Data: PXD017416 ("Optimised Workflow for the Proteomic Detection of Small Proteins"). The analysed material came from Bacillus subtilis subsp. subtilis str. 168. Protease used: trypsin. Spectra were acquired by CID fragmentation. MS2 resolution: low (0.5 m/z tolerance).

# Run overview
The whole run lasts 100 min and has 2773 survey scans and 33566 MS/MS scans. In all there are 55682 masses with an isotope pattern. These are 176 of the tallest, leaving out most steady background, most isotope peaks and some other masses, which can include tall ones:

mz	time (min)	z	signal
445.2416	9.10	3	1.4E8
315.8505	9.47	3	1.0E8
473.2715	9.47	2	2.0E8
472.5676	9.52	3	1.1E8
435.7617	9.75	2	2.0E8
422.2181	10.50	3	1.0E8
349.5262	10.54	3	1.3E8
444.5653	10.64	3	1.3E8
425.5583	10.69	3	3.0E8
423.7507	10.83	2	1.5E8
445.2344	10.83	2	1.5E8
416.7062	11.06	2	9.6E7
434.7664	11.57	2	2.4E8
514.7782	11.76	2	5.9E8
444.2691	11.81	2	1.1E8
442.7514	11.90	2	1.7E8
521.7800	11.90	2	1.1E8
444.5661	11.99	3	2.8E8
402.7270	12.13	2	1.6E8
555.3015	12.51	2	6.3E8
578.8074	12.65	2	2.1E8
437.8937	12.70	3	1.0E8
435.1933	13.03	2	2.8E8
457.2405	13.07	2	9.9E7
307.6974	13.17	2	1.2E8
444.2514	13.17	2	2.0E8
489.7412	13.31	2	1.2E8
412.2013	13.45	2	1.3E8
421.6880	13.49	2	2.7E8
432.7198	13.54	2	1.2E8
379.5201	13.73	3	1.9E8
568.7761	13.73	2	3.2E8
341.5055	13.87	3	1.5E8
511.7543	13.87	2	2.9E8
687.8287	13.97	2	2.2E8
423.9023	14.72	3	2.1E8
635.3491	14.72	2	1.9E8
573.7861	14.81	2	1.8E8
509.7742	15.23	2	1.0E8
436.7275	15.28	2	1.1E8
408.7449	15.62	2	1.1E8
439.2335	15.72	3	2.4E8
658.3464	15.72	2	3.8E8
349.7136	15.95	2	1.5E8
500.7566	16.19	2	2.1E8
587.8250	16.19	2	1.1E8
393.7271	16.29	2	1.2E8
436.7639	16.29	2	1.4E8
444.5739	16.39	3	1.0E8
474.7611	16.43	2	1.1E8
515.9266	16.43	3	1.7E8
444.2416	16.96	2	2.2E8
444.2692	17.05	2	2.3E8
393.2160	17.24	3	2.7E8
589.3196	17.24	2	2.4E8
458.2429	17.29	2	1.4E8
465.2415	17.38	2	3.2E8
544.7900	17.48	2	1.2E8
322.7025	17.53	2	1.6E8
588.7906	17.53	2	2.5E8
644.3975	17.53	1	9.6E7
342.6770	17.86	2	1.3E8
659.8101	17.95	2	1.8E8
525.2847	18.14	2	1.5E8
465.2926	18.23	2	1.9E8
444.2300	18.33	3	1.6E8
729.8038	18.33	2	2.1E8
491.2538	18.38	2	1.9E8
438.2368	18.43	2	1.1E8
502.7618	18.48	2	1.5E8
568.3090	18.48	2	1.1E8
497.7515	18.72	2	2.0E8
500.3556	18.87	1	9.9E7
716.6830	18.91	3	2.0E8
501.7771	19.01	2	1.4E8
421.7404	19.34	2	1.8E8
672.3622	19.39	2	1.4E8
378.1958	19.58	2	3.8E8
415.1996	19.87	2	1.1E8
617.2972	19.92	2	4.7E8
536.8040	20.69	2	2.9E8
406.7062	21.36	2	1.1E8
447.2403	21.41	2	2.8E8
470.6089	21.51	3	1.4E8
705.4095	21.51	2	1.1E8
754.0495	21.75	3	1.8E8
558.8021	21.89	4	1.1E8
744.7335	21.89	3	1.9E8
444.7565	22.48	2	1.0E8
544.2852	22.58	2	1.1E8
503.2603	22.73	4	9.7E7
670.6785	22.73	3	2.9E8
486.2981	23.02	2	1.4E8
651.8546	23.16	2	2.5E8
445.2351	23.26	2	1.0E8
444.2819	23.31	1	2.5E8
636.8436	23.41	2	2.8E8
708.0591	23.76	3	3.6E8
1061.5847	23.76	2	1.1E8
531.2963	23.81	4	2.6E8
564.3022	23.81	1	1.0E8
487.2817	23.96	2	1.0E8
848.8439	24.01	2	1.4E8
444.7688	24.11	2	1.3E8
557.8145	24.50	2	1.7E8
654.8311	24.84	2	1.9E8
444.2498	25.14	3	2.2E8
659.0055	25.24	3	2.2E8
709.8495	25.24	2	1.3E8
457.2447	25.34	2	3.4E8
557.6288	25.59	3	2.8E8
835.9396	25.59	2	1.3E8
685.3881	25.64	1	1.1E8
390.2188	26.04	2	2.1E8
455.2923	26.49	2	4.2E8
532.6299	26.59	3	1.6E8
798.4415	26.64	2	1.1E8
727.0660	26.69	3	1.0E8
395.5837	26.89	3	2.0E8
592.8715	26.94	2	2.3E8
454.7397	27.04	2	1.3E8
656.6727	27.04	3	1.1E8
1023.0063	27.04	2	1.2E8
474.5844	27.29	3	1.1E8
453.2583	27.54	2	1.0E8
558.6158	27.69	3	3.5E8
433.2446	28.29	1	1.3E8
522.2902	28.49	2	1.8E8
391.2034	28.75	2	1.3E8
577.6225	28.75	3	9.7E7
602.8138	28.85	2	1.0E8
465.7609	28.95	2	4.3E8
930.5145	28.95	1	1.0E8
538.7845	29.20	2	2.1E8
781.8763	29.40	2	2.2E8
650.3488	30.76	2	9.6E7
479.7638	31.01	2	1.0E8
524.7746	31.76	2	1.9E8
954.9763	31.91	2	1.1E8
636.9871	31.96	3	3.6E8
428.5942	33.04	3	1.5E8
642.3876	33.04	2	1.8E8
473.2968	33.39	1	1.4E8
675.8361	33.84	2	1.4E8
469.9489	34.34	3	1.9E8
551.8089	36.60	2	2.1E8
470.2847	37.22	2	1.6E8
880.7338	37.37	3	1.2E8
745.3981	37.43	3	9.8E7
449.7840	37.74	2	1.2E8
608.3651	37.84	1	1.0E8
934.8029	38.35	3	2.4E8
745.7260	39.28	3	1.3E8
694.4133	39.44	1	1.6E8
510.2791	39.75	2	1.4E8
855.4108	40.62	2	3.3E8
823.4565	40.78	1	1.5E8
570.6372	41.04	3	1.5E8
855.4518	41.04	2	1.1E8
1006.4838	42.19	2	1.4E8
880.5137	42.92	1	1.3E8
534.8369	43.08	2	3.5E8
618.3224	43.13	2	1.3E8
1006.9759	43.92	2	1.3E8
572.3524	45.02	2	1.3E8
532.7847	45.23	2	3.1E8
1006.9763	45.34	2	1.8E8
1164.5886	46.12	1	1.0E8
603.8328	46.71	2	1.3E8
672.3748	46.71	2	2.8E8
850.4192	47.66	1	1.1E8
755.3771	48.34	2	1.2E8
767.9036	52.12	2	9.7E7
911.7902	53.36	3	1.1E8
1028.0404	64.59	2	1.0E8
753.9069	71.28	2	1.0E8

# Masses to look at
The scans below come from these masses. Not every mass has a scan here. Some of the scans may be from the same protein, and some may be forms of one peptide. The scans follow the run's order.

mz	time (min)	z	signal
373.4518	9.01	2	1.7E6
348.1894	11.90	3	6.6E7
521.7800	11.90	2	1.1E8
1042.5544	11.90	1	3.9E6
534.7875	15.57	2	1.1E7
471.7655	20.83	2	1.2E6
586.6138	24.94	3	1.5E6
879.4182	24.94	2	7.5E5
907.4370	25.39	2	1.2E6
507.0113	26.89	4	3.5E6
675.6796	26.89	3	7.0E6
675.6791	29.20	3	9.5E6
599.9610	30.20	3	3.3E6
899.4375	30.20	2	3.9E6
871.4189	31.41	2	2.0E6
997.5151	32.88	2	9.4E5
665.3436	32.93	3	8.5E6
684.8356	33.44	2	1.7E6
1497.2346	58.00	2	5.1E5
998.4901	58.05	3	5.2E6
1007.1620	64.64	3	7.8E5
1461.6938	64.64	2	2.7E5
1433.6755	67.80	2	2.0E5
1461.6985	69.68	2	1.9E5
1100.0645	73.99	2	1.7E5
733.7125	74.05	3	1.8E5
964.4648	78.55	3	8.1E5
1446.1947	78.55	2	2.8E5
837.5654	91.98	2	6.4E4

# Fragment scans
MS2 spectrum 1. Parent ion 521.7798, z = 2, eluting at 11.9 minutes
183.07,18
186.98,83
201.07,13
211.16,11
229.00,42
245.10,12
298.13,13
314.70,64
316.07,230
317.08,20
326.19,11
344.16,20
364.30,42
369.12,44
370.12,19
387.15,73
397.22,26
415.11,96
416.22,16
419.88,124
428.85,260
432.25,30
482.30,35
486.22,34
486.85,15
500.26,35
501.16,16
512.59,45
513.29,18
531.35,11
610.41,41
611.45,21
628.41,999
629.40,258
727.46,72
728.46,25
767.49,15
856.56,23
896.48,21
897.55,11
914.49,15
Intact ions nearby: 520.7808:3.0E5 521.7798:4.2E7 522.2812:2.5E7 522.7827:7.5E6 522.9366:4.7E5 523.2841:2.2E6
Sequence: ADEVPVREK
Confidence in the match: high, 99%
Source protein: DNA-directed RNA polymerase subunit epsilon (rpoY, O31718)
Peak assignments: y5 628.41, y7^2+ 428.85, y5 isotope 629.40, b3 316.07, y7-18^2+ 419.88, b4 415.11, b2 186.98, a4 387.15, y6 727.46, y5^2+ 314.70, y6^2+ 364.30, y5-18 610.41, y8^2+ 486.22, y3 432.25, b4-18 397.22, y6 isotope 728.46, y7 856.56, b8 896.48, b4 isotope 416.22, b8 isotope 897.55

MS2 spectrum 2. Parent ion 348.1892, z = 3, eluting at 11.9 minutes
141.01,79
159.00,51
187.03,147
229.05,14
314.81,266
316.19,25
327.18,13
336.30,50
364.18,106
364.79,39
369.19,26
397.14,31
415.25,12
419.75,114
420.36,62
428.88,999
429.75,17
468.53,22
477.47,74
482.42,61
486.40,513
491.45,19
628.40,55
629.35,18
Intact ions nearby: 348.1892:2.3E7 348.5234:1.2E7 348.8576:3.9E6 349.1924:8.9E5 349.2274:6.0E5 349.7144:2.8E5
The same neutral mass as scan 1, at another charge and at about the same time. Recurring here: that scan's b2, b3, b4, y5, y5^2+, y6^2+, y7^2+ and y8^2+.
Sequence: ADEVPVREK
Confidence in the match: high, 99%
Source protein: DNA-directed RNA polymerase subunit epsilon (rpoY, O31718)
Peak assignments: y7^2+ 428.88, y8^2+ 486.40, y5^2+ 314.81, b2 187.03, y7-18^2+ 419.75, y6^2+ 364.18, y8-18^2+ 477.47, y5 628.40, b4-18 397.14, b3 316.19, y5 isotope 629.35, b4 415.25

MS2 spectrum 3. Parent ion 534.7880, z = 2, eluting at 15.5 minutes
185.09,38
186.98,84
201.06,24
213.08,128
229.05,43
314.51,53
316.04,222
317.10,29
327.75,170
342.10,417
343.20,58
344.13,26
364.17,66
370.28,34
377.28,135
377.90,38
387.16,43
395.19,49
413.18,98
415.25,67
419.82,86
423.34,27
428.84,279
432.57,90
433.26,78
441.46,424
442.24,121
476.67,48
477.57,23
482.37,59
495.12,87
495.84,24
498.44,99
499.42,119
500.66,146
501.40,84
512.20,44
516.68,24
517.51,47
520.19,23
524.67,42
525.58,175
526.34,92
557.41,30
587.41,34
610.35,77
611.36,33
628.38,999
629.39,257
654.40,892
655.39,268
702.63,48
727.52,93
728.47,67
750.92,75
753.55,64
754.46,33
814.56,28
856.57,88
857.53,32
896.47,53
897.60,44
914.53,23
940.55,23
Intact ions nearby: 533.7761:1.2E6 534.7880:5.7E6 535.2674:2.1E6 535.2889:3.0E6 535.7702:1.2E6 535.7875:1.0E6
Sequence: no peptide assigned

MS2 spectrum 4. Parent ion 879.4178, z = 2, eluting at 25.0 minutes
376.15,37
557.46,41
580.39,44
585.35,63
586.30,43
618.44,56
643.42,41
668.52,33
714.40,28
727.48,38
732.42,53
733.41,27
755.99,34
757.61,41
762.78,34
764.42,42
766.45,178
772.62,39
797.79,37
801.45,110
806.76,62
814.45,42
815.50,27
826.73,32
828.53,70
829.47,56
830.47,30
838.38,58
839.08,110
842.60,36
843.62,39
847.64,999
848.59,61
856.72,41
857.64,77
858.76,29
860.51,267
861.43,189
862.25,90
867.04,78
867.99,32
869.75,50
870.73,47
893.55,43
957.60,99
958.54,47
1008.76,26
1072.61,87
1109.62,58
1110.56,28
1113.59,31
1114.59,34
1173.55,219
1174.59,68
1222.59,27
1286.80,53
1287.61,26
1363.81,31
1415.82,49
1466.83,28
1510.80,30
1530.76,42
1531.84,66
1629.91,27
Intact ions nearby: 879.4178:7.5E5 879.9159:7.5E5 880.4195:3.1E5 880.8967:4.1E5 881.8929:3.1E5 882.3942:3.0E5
Sequence: KVDEITN(deam)ETM(ox)GQFTK
Confidence in the match: high, 98%
Source protein: Nucleoid-associated protein YaaK (yaaK, P24281)
Peak assignments: y10 1173.55, b7 801.45, y8 957.60, y9 1072.61, y7 828.53, y10 isotope 1174.59, b5 585.35, y11 1286.80, y12 1415.82, y8 isotope 958.54, y5 580.39, y13 1530.76, a5 557.46, y6 727.48, b6-18 668.52, b12 1363.81, b13 1510.80, y14 1629.91, y11 isotope 1287.61

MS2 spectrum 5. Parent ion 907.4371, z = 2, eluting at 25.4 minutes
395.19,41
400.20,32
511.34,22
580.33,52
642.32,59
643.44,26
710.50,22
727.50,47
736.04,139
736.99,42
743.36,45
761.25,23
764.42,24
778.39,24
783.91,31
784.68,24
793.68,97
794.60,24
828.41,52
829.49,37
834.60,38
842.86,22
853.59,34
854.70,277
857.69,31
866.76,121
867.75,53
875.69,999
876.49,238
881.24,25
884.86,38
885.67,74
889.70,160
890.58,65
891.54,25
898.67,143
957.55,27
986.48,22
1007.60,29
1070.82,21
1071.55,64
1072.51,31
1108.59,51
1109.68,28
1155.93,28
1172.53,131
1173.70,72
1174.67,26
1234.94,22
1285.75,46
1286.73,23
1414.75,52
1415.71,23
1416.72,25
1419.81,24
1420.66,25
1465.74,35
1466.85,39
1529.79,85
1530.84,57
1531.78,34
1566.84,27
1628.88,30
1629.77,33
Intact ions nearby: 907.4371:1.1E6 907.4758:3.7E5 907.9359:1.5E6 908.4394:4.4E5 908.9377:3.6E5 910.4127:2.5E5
Against scan 4, the neutral mass is about 56.04 Da heavier. Shared peaks include scan 4's y5, y6, y7 and y8. Moved by the same mass: scan 4's b12 to 1419.81, b13 to 1566.84.
Sequence: (cam)-KVDEITNETM(ox)GQFTK
Confidence in the match: medium, 80%
Other candidates: K(cam)VDEITNETM(ox)GQFTK (very low, 5%)
The peaks do not settle the modification site.
Source protein: Nucleoid-associated protein YaaK (yaaK, P24281)
Peak assignments, assuming the first: precursor-18^2+ 898.67, y10 1172.53, y13 1529.79, y10 isotope 1173.70, y9 1071.55, b5 642.32, y13 isotope 1530.84, y5 580.33, y7 828.41, y12 1414.75, y6 727.50, y11 1285.75, b6 743.36, y3 395.19, y14 isotope 1629.77, b3 400.20, y9 isotope 1072.51, y14 1628.88, b13 1566.84, y8 957.55, b12 isotope 1420.66, b12 1419.81, y12 isotope 1415.71, y11 isotope 1286.73, b8 986.48, b4-18 511.34

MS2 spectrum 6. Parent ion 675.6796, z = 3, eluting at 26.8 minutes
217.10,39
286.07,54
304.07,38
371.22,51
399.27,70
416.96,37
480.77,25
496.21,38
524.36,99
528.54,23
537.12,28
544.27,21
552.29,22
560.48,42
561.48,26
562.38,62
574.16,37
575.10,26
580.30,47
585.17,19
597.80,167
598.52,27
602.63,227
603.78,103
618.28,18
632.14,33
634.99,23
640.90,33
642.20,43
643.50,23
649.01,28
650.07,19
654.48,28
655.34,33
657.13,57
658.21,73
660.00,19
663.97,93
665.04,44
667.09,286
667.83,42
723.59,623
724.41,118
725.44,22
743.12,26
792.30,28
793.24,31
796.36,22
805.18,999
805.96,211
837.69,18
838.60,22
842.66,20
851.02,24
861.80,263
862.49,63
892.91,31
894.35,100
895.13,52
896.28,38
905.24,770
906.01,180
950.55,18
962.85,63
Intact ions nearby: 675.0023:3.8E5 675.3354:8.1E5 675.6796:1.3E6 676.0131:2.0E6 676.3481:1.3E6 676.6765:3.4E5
Sequence: TDSLYIEGVSE(cam)RDVRTK
Confidence in the match: low, 55%
Other candidates: TDSLYIEGVSERD(cam)VRTK (very low, 10%)
The peaks do not settle the modification site.
Source protein: DNA-directed RNA polymerase subunit epsilon (rpoY, O31718), if the peptide is right
Peak assignments, assuming the first: y13^2+ 805.18, y15^2+ 905.24, y12^2+ 723.59, y11^2+ 667.09, y14^2+ 861.80, y10^2+ 602.63, y15-18^3+ 597.80, y8^2+ or b10-18^2+ 524.36, b3-18 286.07, b5 580.30, b2 217.10, b3 304.07, y5 618.28

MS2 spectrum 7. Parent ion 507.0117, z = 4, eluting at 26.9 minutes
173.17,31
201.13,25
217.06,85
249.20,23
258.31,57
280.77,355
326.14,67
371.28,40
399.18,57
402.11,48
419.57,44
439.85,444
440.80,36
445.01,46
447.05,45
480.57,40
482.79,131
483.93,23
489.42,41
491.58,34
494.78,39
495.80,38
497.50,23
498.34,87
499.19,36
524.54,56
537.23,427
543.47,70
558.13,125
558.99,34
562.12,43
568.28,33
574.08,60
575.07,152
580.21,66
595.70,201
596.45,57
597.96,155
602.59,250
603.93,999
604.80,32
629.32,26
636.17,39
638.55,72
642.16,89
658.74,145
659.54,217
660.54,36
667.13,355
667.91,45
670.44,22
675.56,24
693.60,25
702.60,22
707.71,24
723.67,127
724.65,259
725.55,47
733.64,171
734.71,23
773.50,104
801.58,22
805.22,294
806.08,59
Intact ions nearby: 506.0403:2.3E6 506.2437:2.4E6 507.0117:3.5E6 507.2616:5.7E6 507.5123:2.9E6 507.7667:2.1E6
Sequence: unassigned

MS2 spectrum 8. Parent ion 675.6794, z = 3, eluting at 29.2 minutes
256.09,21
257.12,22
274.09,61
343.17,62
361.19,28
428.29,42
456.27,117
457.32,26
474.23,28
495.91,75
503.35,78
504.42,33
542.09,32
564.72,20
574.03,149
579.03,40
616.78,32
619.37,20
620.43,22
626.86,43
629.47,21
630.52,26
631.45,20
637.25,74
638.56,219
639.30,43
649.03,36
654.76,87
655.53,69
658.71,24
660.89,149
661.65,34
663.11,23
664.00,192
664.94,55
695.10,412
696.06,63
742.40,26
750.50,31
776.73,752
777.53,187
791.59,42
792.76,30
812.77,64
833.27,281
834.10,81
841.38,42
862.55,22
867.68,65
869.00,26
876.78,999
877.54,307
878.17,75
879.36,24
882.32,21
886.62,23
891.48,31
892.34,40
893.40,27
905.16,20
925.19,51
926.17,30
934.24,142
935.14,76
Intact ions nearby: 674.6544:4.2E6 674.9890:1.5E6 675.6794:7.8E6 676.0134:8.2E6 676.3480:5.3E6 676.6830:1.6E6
Sequence: (cam)-TDSLYIEGVSERDVRTK
Confidence in the match: medium, 75%
Other candidates: TD(cam)SLYIEGVSERDVRTK (very low, 10%)
The peaks do not settle the modification site.
Source protein: DNA-directed RNA polymerase subunit epsilon (rpoY, O31718)
Peak assignments, assuming the first: y15^2+ 876.78, y13^2+ 776.73, y12^2+ 695.10, y14^2+ 833.27, y11^2+ 638.56, y10^2+ 574.03, y16^2+ 934.24, b4-18 456.27, y4 503.35, y8^2+ 495.91, b5 637.25, b2 274.09, y4 isotope 504.42, b6 750.50, b3 361.19, b4 474.23, b4-18 isotope 457.32, b2-18 256.09

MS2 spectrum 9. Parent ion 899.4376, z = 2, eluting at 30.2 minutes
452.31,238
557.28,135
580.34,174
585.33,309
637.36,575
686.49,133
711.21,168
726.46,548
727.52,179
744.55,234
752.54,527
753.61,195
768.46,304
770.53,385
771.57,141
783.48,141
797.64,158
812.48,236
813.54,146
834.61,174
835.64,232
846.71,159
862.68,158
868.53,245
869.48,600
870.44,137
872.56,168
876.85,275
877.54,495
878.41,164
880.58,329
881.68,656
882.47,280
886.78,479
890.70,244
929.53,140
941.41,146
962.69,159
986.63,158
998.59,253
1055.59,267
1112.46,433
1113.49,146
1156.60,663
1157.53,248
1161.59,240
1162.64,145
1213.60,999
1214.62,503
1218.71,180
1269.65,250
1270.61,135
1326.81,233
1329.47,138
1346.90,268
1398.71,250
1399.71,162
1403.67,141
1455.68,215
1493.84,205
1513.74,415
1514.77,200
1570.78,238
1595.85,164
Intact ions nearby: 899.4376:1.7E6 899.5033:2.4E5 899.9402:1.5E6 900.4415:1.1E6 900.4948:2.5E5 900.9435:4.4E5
Sequence: no confident match

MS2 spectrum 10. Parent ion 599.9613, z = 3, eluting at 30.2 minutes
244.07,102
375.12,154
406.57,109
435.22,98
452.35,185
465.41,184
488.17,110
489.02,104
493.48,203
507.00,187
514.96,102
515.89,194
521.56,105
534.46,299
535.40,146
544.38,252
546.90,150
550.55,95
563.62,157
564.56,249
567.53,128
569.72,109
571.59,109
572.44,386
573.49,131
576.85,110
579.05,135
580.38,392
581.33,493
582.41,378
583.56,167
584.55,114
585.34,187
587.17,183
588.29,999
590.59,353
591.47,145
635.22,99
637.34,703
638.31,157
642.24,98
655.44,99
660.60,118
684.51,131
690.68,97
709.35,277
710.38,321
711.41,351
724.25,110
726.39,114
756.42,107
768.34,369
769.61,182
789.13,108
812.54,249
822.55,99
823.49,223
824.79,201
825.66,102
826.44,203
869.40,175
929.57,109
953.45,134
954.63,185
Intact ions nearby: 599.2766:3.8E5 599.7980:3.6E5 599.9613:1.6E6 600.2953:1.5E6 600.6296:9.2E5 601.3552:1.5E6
Sequence: none found

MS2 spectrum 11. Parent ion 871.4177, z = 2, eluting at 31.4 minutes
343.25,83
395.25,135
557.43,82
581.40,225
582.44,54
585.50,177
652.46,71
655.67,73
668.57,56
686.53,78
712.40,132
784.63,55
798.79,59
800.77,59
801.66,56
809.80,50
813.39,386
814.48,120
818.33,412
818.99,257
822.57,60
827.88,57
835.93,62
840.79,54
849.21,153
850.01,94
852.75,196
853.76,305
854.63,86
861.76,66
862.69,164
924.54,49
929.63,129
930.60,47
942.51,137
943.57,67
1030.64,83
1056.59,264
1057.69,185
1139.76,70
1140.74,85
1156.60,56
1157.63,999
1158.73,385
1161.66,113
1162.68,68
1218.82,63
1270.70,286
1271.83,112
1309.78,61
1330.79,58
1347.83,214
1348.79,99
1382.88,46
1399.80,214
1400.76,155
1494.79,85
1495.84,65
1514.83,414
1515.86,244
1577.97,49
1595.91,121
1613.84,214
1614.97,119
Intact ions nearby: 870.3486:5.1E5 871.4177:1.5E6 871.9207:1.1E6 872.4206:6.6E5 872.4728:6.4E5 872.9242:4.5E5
Relative to scan 4, the neutral mass is about 16.00 Da lighter. Shared peaks include scan 4's b5. Shifted by that mass: that scan's b12 to 1347.83, b13 to 1494.79, y9 to 1056.59, y10 to 1157.63, y11 to 1270.70.
Sequence: KVDEITNETMGQ(deam)FTK
Confidence in the match: high, 98%
Source protein: Nucleoid-associated protein YaaK (yaaK, P24281)
Peak assignments: y10 1157.63, y13 1514.83, y7 813.39, y10 isotope 1158.73, y11 1270.70, y9 1056.59, y13 isotope 1515.86, y5 581.40, y12 1399.80, y14 1613.84, b12 1347.83, y9 isotope 1057.69, b5 585.50, precursor-18^2+ 862.69, y12 isotope 1400.76, y8 942.51, y3 395.25, y6 712.40, b8 929.63, b14 1595.91, y7 isotope 814.48, y14 isotope 1614.97, b10 1161.66, y11 isotope 1271.83, b12 isotope 1348.79, b13 1494.79, b3 343.25, b9 1030.64, a5 557.43, b6 686.53, y10-18 1139.76, b10 isotope 1162.68, y8 isotope 943.57, b13 isotope 1495.84, b11 1218.82, b12-17 1330.79, b6-18 668.57, y5 isotope 582.44, y8-18 924.54, b14-18 1577.97, b8 isotope 930.60

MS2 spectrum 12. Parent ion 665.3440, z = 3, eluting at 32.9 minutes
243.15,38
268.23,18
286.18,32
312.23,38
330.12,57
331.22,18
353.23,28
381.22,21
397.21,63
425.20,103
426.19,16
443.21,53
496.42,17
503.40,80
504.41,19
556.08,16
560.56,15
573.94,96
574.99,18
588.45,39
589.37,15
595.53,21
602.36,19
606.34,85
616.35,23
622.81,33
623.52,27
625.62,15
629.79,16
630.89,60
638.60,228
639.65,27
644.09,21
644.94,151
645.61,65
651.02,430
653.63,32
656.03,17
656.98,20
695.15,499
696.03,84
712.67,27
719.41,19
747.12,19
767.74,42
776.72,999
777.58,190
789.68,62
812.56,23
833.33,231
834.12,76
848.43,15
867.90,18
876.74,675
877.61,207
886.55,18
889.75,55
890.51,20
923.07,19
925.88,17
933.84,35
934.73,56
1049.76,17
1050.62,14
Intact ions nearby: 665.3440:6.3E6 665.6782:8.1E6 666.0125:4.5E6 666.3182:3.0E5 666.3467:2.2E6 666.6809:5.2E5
Sequence: (+26)-TDSLYIEGVSERDVRTK
Confidence in the match: fairly high, 85%
Source protein: DNA-directed RNA polymerase subunit epsilon (rpoY, O31718)
Peak assignments: y13^2+ 776.72, y15^2+ 876.74, y12^2+ 695.15, y14^2+ 833.33, y11^2+ 638.60, b4-18 425.20, y10^2+ 573.94, b5 606.34, y4 503.40, b3 330.12, b4 443.21, b2 243.15, b3-18 312.23, y4 isotope 504.41, b4-18 isotope 426.19

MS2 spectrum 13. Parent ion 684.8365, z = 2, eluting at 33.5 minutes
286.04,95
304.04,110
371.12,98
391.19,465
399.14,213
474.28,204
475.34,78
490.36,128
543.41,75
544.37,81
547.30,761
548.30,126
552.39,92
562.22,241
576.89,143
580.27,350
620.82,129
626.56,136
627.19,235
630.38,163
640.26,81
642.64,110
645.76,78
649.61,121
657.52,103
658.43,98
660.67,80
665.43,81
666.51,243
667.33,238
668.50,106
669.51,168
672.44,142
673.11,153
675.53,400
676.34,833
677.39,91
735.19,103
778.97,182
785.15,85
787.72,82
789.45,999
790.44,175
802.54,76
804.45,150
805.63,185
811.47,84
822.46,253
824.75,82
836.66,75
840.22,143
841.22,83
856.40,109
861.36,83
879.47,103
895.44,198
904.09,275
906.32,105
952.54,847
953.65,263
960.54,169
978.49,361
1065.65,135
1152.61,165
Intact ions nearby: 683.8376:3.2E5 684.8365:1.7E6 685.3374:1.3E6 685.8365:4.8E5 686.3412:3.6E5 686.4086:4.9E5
Sequence: TDSLYIEGVSER
Confidence in the match: high, 99%
Source protein: DNA-directed RNA polymerase subunit epsilon (rpoY, O31718)
Peak assignments: y7 789.45, y8 952.54, y6 676.34, y5 547.30, y3 391.19, precursor-18^2+ 675.53, b9 978.49, b5 580.27, y8 isotope 953.65, b7 822.46, b5-18 562.22, b4-18 399.14, y7 isotope 790.44, b9-18 960.54, y10 1152.61, b7-18 804.45, y10^2+ 576.89, y9 1065.65, y4 490.36, y5 isotope 548.30, b3 or y2 304.04, b8 879.47, b3-18 286.04, y6 isotope 677.39, b8-18 861.36

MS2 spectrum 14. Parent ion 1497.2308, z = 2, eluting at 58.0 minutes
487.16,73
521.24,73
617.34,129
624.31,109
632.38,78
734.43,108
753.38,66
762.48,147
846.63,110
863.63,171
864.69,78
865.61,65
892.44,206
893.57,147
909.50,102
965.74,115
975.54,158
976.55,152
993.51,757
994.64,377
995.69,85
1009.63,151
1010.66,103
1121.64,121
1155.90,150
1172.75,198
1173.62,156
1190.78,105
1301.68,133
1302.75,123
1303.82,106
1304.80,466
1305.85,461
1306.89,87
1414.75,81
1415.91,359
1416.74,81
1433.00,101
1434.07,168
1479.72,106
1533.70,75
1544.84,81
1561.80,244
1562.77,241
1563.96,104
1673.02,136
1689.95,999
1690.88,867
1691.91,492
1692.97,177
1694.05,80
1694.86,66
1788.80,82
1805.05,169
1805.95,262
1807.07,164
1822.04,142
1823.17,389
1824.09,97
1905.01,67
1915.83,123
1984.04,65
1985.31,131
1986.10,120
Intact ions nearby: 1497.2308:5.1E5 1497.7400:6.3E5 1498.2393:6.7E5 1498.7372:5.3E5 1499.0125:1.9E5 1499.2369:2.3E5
Sequence: KFNIEFITPVDGAFLEYEQQSENFK
Confidence in the match: high, 99%
Source protein: DNA-directed RNA polymerase subunit epsilon (rpoY, O31718)
Peak assignments: y14 1689.95, y14 isotope 1690.88, b8 993.51, b11 1304.80, b11 isotope 1305.85, b8 isotope 994.64, y12 1561.80, y12 isotope 1562.77, b7 892.44, b10-17 or y9 1172.75, y7-17 863.63, y15 or b16-17 1805.05, b8-18 975.54, y8 1009.63, b7 isotope 893.57, b6-17 762.48, b16 1822.04, y10 1301.68, b17 1985.31, y10 isotope 1302.75, b19^2+ 1121.64, a8 965.74, y5 624.31, y6-18 734.43, y8 isotope 1010.66, b13 1433.00, y12-17 1544.84, y11 1414.75, b5 632.38, y17-17 1984.04

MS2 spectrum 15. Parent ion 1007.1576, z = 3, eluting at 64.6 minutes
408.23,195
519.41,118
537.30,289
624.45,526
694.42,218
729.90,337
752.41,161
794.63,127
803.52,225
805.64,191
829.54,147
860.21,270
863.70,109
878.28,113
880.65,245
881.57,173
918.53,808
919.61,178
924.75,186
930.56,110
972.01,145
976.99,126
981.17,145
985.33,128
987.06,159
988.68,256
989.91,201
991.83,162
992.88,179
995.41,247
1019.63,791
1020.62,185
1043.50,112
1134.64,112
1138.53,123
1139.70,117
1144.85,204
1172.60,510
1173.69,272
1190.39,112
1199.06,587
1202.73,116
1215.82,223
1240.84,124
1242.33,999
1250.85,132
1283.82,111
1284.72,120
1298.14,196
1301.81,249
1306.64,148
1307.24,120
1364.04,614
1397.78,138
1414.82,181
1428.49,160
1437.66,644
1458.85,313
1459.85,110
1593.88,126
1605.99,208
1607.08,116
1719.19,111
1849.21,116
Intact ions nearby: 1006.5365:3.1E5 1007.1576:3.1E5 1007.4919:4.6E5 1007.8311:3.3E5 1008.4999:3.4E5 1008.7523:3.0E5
Compared with scan 14, the neutral mass is about 26.00 Da heavier. The peaks in common include scan 14's y5, y10 and y11. Shifted by that mass, divided by the ion's charge: that scan's b7 to 918.53, b8 to 1019.63, b13 to 1458.85, b19^2+ to 1134.64.
Sequence: (+26)-KFNIEFITPVDGAFLEYEQQSENFK
Confidence in the match: low, 55%
Source protein: DNA-directed RNA polymerase subunit epsilon (rpoY, O31718), if the peptide is right
Peak assignments: b21^2+ 1242.33, b7 918.53, b8 1019.63, b24^2+ 1437.66, b23^2+ 1364.04, b20^2+ 1199.06, y5 624.45, y9 1172.60, b13^2+ 729.90, b13 1458.85, y4 537.30, y9 isotope 1173.69, b15^2+ 860.21, y10 1301.81, y7 880.65, b14^2+ 803.52, b10 1215.82, b12^2+ 694.42, b14 1605.99, y3 408.23, b6 805.64, b16^2+ 924.75, b8 isotope 1020.62, y11 1414.82, b7 isotope 919.61, y7 isotope 881.57, y6 752.41, b24-18^2+ 1428.49, b22^2+ 1306.64, y11-17 1397.78, b14-18^2+ 794.63, y4-18 519.41, b14 isotope 1607.08, b19^2+ 1134.64, b15 1719.19, b13 isotope 1459.85

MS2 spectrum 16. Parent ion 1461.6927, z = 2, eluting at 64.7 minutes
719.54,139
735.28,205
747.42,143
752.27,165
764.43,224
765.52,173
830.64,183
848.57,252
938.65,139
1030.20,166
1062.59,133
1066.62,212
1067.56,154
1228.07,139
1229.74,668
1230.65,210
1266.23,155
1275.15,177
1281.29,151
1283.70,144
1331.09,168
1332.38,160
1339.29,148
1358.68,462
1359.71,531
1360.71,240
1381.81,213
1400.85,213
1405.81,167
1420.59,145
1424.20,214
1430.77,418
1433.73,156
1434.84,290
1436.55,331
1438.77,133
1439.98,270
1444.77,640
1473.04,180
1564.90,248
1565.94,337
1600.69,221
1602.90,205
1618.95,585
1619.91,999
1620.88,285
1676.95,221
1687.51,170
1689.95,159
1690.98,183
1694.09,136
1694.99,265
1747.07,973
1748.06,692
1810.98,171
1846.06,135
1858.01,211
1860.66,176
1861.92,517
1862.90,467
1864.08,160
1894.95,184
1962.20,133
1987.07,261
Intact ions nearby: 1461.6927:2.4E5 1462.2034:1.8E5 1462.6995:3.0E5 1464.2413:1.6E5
Sequence: FNIEFITPVDGAFLEYE(cam)QQSENFK
Confidence in the match: very low, 35%
Source protein: DNA-directed RNA polymerase subunit epsilon (rpoY, O31718), if the peptide is right
Peak assignments: y14 1747.07, y14 isotope 1748.06, y9 1229.74, y12 1618.95, y15 1861.92, y15 isotope 1862.90, y10 1358.68, b13-17 1434.84, b7-17 848.57, b14 1564.90, b6 764.43, b15-17 1676.95, y8 1066.62, y9 isotope 1230.65, y13 isotope 1690.98, y6 752.27, y13 1689.95, b13-18 1433.73, y8 isotope 1067.56, b6-17 747.42, b15 1694.09

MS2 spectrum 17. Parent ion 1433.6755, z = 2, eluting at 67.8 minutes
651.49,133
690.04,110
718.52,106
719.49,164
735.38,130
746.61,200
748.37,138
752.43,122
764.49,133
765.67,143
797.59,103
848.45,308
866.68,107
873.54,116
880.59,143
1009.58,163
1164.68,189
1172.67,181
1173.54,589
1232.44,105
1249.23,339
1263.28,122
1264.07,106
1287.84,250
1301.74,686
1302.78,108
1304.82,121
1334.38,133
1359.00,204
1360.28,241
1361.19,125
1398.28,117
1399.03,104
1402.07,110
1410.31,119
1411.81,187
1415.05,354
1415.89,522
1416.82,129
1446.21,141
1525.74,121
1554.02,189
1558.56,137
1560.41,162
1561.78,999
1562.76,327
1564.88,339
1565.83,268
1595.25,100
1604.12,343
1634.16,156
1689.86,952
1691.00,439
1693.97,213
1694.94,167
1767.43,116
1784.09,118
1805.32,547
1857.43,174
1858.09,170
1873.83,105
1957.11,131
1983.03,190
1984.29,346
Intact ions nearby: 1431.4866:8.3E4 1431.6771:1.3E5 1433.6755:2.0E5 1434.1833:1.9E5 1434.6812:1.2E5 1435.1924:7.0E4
Against scan 14, this peptide measures about 127.11 Da lighter. The peaks in common include scan 14's y8, y10, y11, y12 and y14. Shifted by that mass: that scan's b7 to 765.67 (b6 here), b8 to 866.68 (b7 here), b17 to 1858.09 (b16 here).
Sequence: FN(deam)IEFITPVDGAFLEYEQQSENFK
Confidence in the match: medium, 75%
Other candidates: FNIEFITPVDGAFLEYEQQSENFK picked at isotope +1 (very low, 5%)
Source protein: DNA-directed RNA polymerase subunit epsilon (rpoY, O31718), if the peptide is right
Peak assignments, assuming the first: y12 1561.78, y14 1689.86, y10 1301.74, y14 isotope 1691.00, y11 1415.05, y12 isotope 1562.76, b7-18 848.45, b12-18 1287.84, y23^2+ 1360.28, y17-18 1983.03, y9 1172.67, b16 1858.09, y8 1009.58, b6 765.67, y7 880.59, b6-17 748.37, y6-17 735.38, y6 752.43, y10 isotope 1302.78, b7 866.68

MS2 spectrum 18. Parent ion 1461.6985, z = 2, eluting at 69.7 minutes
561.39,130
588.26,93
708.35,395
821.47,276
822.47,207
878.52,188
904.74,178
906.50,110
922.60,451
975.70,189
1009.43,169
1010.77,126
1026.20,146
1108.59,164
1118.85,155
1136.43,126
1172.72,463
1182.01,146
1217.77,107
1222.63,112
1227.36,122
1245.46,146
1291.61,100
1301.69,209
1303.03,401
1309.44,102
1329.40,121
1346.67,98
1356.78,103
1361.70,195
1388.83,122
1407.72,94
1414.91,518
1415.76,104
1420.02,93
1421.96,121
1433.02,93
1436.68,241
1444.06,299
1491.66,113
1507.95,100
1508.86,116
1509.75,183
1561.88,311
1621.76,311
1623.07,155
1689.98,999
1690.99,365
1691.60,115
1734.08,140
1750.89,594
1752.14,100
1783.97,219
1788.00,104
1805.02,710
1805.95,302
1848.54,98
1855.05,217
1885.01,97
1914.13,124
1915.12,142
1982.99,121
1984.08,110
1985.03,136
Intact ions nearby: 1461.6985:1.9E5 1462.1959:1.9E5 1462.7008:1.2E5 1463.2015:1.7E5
Compared with scan 14, this peptide measures about 71.06 Da lighter. Recurring here: that scan's y8, y10, y11, y12 and y14. Shifted by that mass: that scan's b5 to 561.39 (b4 here), b7 to 821.47 (b6 here), b8 to 922.60 (b7 here), b13 to 1361.70 (b12 here), b16 to 1750.89 (b15 here).
Sequence: (cam)-FNIEFITPVDGAFLEYEQQSENFK
Confidence in the match: medium, 75%
Source protein: DNA-directed RNA polymerase subunit epsilon (rpoY, O31718), if the peptide is right
Peak assignments: y14 1689.98, y15 1805.02, b15 1750.89, y11 1414.91, y9 1172.72, b7 922.60, y22^2+ 1303.03, b5 708.35, y14 isotope 1690.99, b14 1621.76, y12 1561.88, y15 isotope 1805.95, b6 821.47, y10 1301.69, b12 1361.70, b7-18 904.74, y8 1009.43, b9 1118.85, y20^2+ 1182.01, b16 isotope 1915.12, b15-17 1734.08, b4 561.39, b16 1914.13, y17-18 1982.99, b13 1508.86, y17-18 isotope 1984.08, y11 isotope 1415.76

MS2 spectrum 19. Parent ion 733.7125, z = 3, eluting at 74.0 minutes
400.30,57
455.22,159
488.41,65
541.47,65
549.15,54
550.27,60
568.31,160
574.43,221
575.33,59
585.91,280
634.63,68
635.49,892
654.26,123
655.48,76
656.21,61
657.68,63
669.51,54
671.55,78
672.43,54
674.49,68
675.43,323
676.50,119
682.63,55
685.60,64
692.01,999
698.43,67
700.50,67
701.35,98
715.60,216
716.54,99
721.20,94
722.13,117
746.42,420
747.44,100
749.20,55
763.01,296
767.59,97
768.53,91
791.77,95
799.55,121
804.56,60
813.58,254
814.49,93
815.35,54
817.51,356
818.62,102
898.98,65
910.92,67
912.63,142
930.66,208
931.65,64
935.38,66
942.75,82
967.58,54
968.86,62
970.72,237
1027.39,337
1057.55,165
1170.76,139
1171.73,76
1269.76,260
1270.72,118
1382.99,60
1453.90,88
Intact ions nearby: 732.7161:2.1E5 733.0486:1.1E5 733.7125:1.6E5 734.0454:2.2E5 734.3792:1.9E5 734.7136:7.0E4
Sequence: PEDIDMLQDLVLAATNEALK
Confidence in the match: high, 99%
Source protein: Nucleoid-associated protein YaaK (yaaK, P24281)
Peak assignments: b12^2+ 692.01, b11^2+ 635.49, y7 746.42, y8 817.51, b19^2+ 1027.39, y6 675.43, b14^2+ 763.01, b10^2+ 585.91, b11 1269.76, b15^2+ 813.58, b18^2+ 970.72, y5 574.43, y9 930.66, b9 1057.55, b4 455.22, y9-18 912.63, b10 1170.76, y8-18 799.55, y6 isotope 676.50, b11 isotope 1270.72, y8 isotope 818.62, y7 isotope 747.44, b6 701.35, b13 1453.90, b8 942.75, b10 isotope 1171.73, y9 isotope 931.65, b15-18^2+ 804.56, y5 isotope 575.33

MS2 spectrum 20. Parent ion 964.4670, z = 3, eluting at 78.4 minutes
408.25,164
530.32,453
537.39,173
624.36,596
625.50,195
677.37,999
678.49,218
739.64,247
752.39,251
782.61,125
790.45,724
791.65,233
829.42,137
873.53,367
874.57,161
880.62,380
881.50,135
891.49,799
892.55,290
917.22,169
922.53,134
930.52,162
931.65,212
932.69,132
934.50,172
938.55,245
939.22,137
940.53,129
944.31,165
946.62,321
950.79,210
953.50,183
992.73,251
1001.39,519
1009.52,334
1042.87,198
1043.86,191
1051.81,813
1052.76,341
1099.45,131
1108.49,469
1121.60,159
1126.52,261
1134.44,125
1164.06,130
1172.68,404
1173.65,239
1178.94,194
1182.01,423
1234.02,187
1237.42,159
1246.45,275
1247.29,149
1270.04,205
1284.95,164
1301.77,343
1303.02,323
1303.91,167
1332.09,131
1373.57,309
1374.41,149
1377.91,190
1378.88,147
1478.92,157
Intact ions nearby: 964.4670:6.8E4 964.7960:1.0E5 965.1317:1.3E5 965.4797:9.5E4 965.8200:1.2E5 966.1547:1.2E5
Against scan 14, this peptide measures about 102.07 Da lighter. The peaks in common include that scan's y5, y8 and y10. Moved by the same mass: scan 14's b5 to 530.32 (b4 here), b7 to 790.45 (b6 here), b8 to 891.49 (b7 here).
Sequence: (+26)-FNIEFITPVDGAFLEYEQQSENFK
Confidence in the match: fairly high, 90%
Source protein: DNA-directed RNA polymerase subunit epsilon (rpoY, O31718)
Peak assignments: b5 677.37, y18^2+ 1051.81, b7 891.49, b6 790.45, y5 624.36, y17^2+ 1001.39, y19^2+ 1108.49, b4 530.32, y20^2+ 1182.01, y9 1172.68, y7 880.62, b7-18 873.53, y10 1301.77, y8 1009.52, b23^2+ 1373.57, b7 isotope 892.55, y21^2+ 1246.45, y6 752.39, b13^2+ 739.64, y9 isotope 1173.65, b6 isotope 791.65, b5 isotope 678.49, y5 isotope 625.50, y4 537.39, y3 408.25, b7-18 isotope 874.57, y7 isotope 881.50

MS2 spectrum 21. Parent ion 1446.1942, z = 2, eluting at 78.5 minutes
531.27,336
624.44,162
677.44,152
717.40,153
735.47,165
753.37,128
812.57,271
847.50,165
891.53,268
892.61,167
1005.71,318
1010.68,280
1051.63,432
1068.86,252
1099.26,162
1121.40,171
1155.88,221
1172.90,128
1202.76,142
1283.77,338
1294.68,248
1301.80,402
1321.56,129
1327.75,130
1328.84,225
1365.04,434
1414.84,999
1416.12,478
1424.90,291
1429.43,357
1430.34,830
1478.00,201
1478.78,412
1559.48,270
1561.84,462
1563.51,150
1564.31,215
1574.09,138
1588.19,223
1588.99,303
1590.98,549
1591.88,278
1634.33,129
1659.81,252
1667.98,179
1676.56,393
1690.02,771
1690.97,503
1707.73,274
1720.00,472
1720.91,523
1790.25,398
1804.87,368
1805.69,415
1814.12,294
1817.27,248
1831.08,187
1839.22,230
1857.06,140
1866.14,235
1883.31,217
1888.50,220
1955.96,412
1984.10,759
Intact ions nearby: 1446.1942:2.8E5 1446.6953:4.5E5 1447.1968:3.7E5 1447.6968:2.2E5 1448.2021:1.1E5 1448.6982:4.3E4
Sequence: (+26)-FNIEFITPVDGAFLEYEQQSENFK
Confidence in the match: low, 40%
Source protein: DNA-directed RNA polymerase subunit epsilon (rpoY, O31718), if the peptide is right
Peak assignments: y11 1414.84, y14 1690.02, b14 1590.98, b15 isotope 1720.91, y14 isotope 1690.97, b15 1720.00, y12 1561.84, y18^2+ 1051.63, y15 isotope 1805.69, y10 1301.80, y15 1804.87, b14 isotope 1591.88, b7 891.53, b16-17 1866.14, b16 1883.31, b13 1478.00, b7 isotope 892.61, y6-17 735.47, y5 624.44, y19-18^2+ 1099.26, b5 677.44, b10 1202.76, y9 or y20-18^2+ 1172.90

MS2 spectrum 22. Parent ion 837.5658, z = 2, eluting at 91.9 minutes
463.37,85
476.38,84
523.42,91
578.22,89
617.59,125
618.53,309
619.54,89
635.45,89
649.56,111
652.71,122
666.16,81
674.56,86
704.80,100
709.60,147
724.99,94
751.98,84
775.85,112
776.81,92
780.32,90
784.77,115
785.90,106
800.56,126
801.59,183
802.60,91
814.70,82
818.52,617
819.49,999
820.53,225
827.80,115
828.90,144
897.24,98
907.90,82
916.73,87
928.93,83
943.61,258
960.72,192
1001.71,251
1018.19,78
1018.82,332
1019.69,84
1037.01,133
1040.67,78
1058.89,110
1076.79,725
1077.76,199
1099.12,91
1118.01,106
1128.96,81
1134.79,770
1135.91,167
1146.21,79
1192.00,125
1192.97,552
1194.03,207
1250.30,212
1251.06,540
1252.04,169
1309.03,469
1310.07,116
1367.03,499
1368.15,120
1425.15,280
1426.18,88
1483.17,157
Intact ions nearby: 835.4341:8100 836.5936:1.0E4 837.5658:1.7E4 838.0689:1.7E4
Sequence: unassigned

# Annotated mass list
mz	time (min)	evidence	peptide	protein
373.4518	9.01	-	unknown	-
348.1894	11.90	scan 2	ADEVPVREK	rpoY
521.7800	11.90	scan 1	ADEVPVREK	rpoY
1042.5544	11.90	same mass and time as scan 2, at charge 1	ADEVPVREK	rpoY
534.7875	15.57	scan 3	unknown	-
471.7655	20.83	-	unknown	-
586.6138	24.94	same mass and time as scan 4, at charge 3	KVDEITN(deam)ETM(ox)GQFTK	yaaK
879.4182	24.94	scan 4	KVDEITN(deam)ETM(ox)GQFTK	yaaK
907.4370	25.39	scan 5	(cam)-KVDEITNETM(ox)GQFTK (site uncertain)	yaaK
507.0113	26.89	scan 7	unknown	-
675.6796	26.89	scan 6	TDSLYIEGVSE(cam)RDVRTK (uncertain)	rpoY, if the peptide is right
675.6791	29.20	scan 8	(cam)-TDSLYIEGVSERDVRTK (site uncertain)	rpoY
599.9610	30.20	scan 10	unknown	-
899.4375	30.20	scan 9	unknown	-
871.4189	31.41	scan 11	KVDEITNETMGQ(deam)FTK	yaaK
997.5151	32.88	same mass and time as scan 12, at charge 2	(+26)-TDSLYIEGVSERDVRTK	rpoY
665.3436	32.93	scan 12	(+26)-TDSLYIEGVSERDVRTK	rpoY
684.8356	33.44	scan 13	TDSLYIEGVSER	rpoY
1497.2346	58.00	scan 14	KFNIEFITPVDGAFLEYEQQSENFK	rpoY
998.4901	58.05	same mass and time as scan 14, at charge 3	KFNIEFITPVDGAFLEYEQQSENFK	rpoY
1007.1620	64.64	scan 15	(+26)-KFNIEFITPVDGAFLEYEQQSENFK (uncertain)	rpoY, if the peptide is right
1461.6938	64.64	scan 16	FNIEFITPVDGAFLEYE(cam)QQSENFK (only a guess)	rpoY, if the peptide is right
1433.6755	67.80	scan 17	FN(deam)IEFITPVDGAFLEYEQQSENFK (uncertain)	rpoY, if the peptide is right
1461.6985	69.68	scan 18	(cam)-FNIEFITPVDGAFLEYEQQSENFK (uncertain)	rpoY, if the peptide is right
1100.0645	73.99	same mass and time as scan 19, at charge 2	PEDIDMLQDLVLAATNEALK	yaaK
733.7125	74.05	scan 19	PEDIDMLQDLVLAATNEALK	yaaK
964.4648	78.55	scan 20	(+26)-FNIEFITPVDGAFLEYEQQSENFK	rpoY
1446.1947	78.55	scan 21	(+26)-FNIEFITPVDGAFLEYEQQSENFK (only a guess)	rpoY, if the peptide is right
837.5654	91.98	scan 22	unknown	-

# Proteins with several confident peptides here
- Scans 1, 2, 8, 12, 13, 14 and 20: 5 peptides of DNA-directed RNA polymerase subunit epsilon (rpoY, O31718). These scans cover residues 11-36 and 41-65 of its 69 residues. Scans 6, 15, 16, 17, 18 and 21 may belong here too.
- Scans 4, 5, 11 and 19: 2 peptides of Nucleoid-associated protein YaaK (yaaK, P24281). These scans cover residues 65-99 of its 107 residues.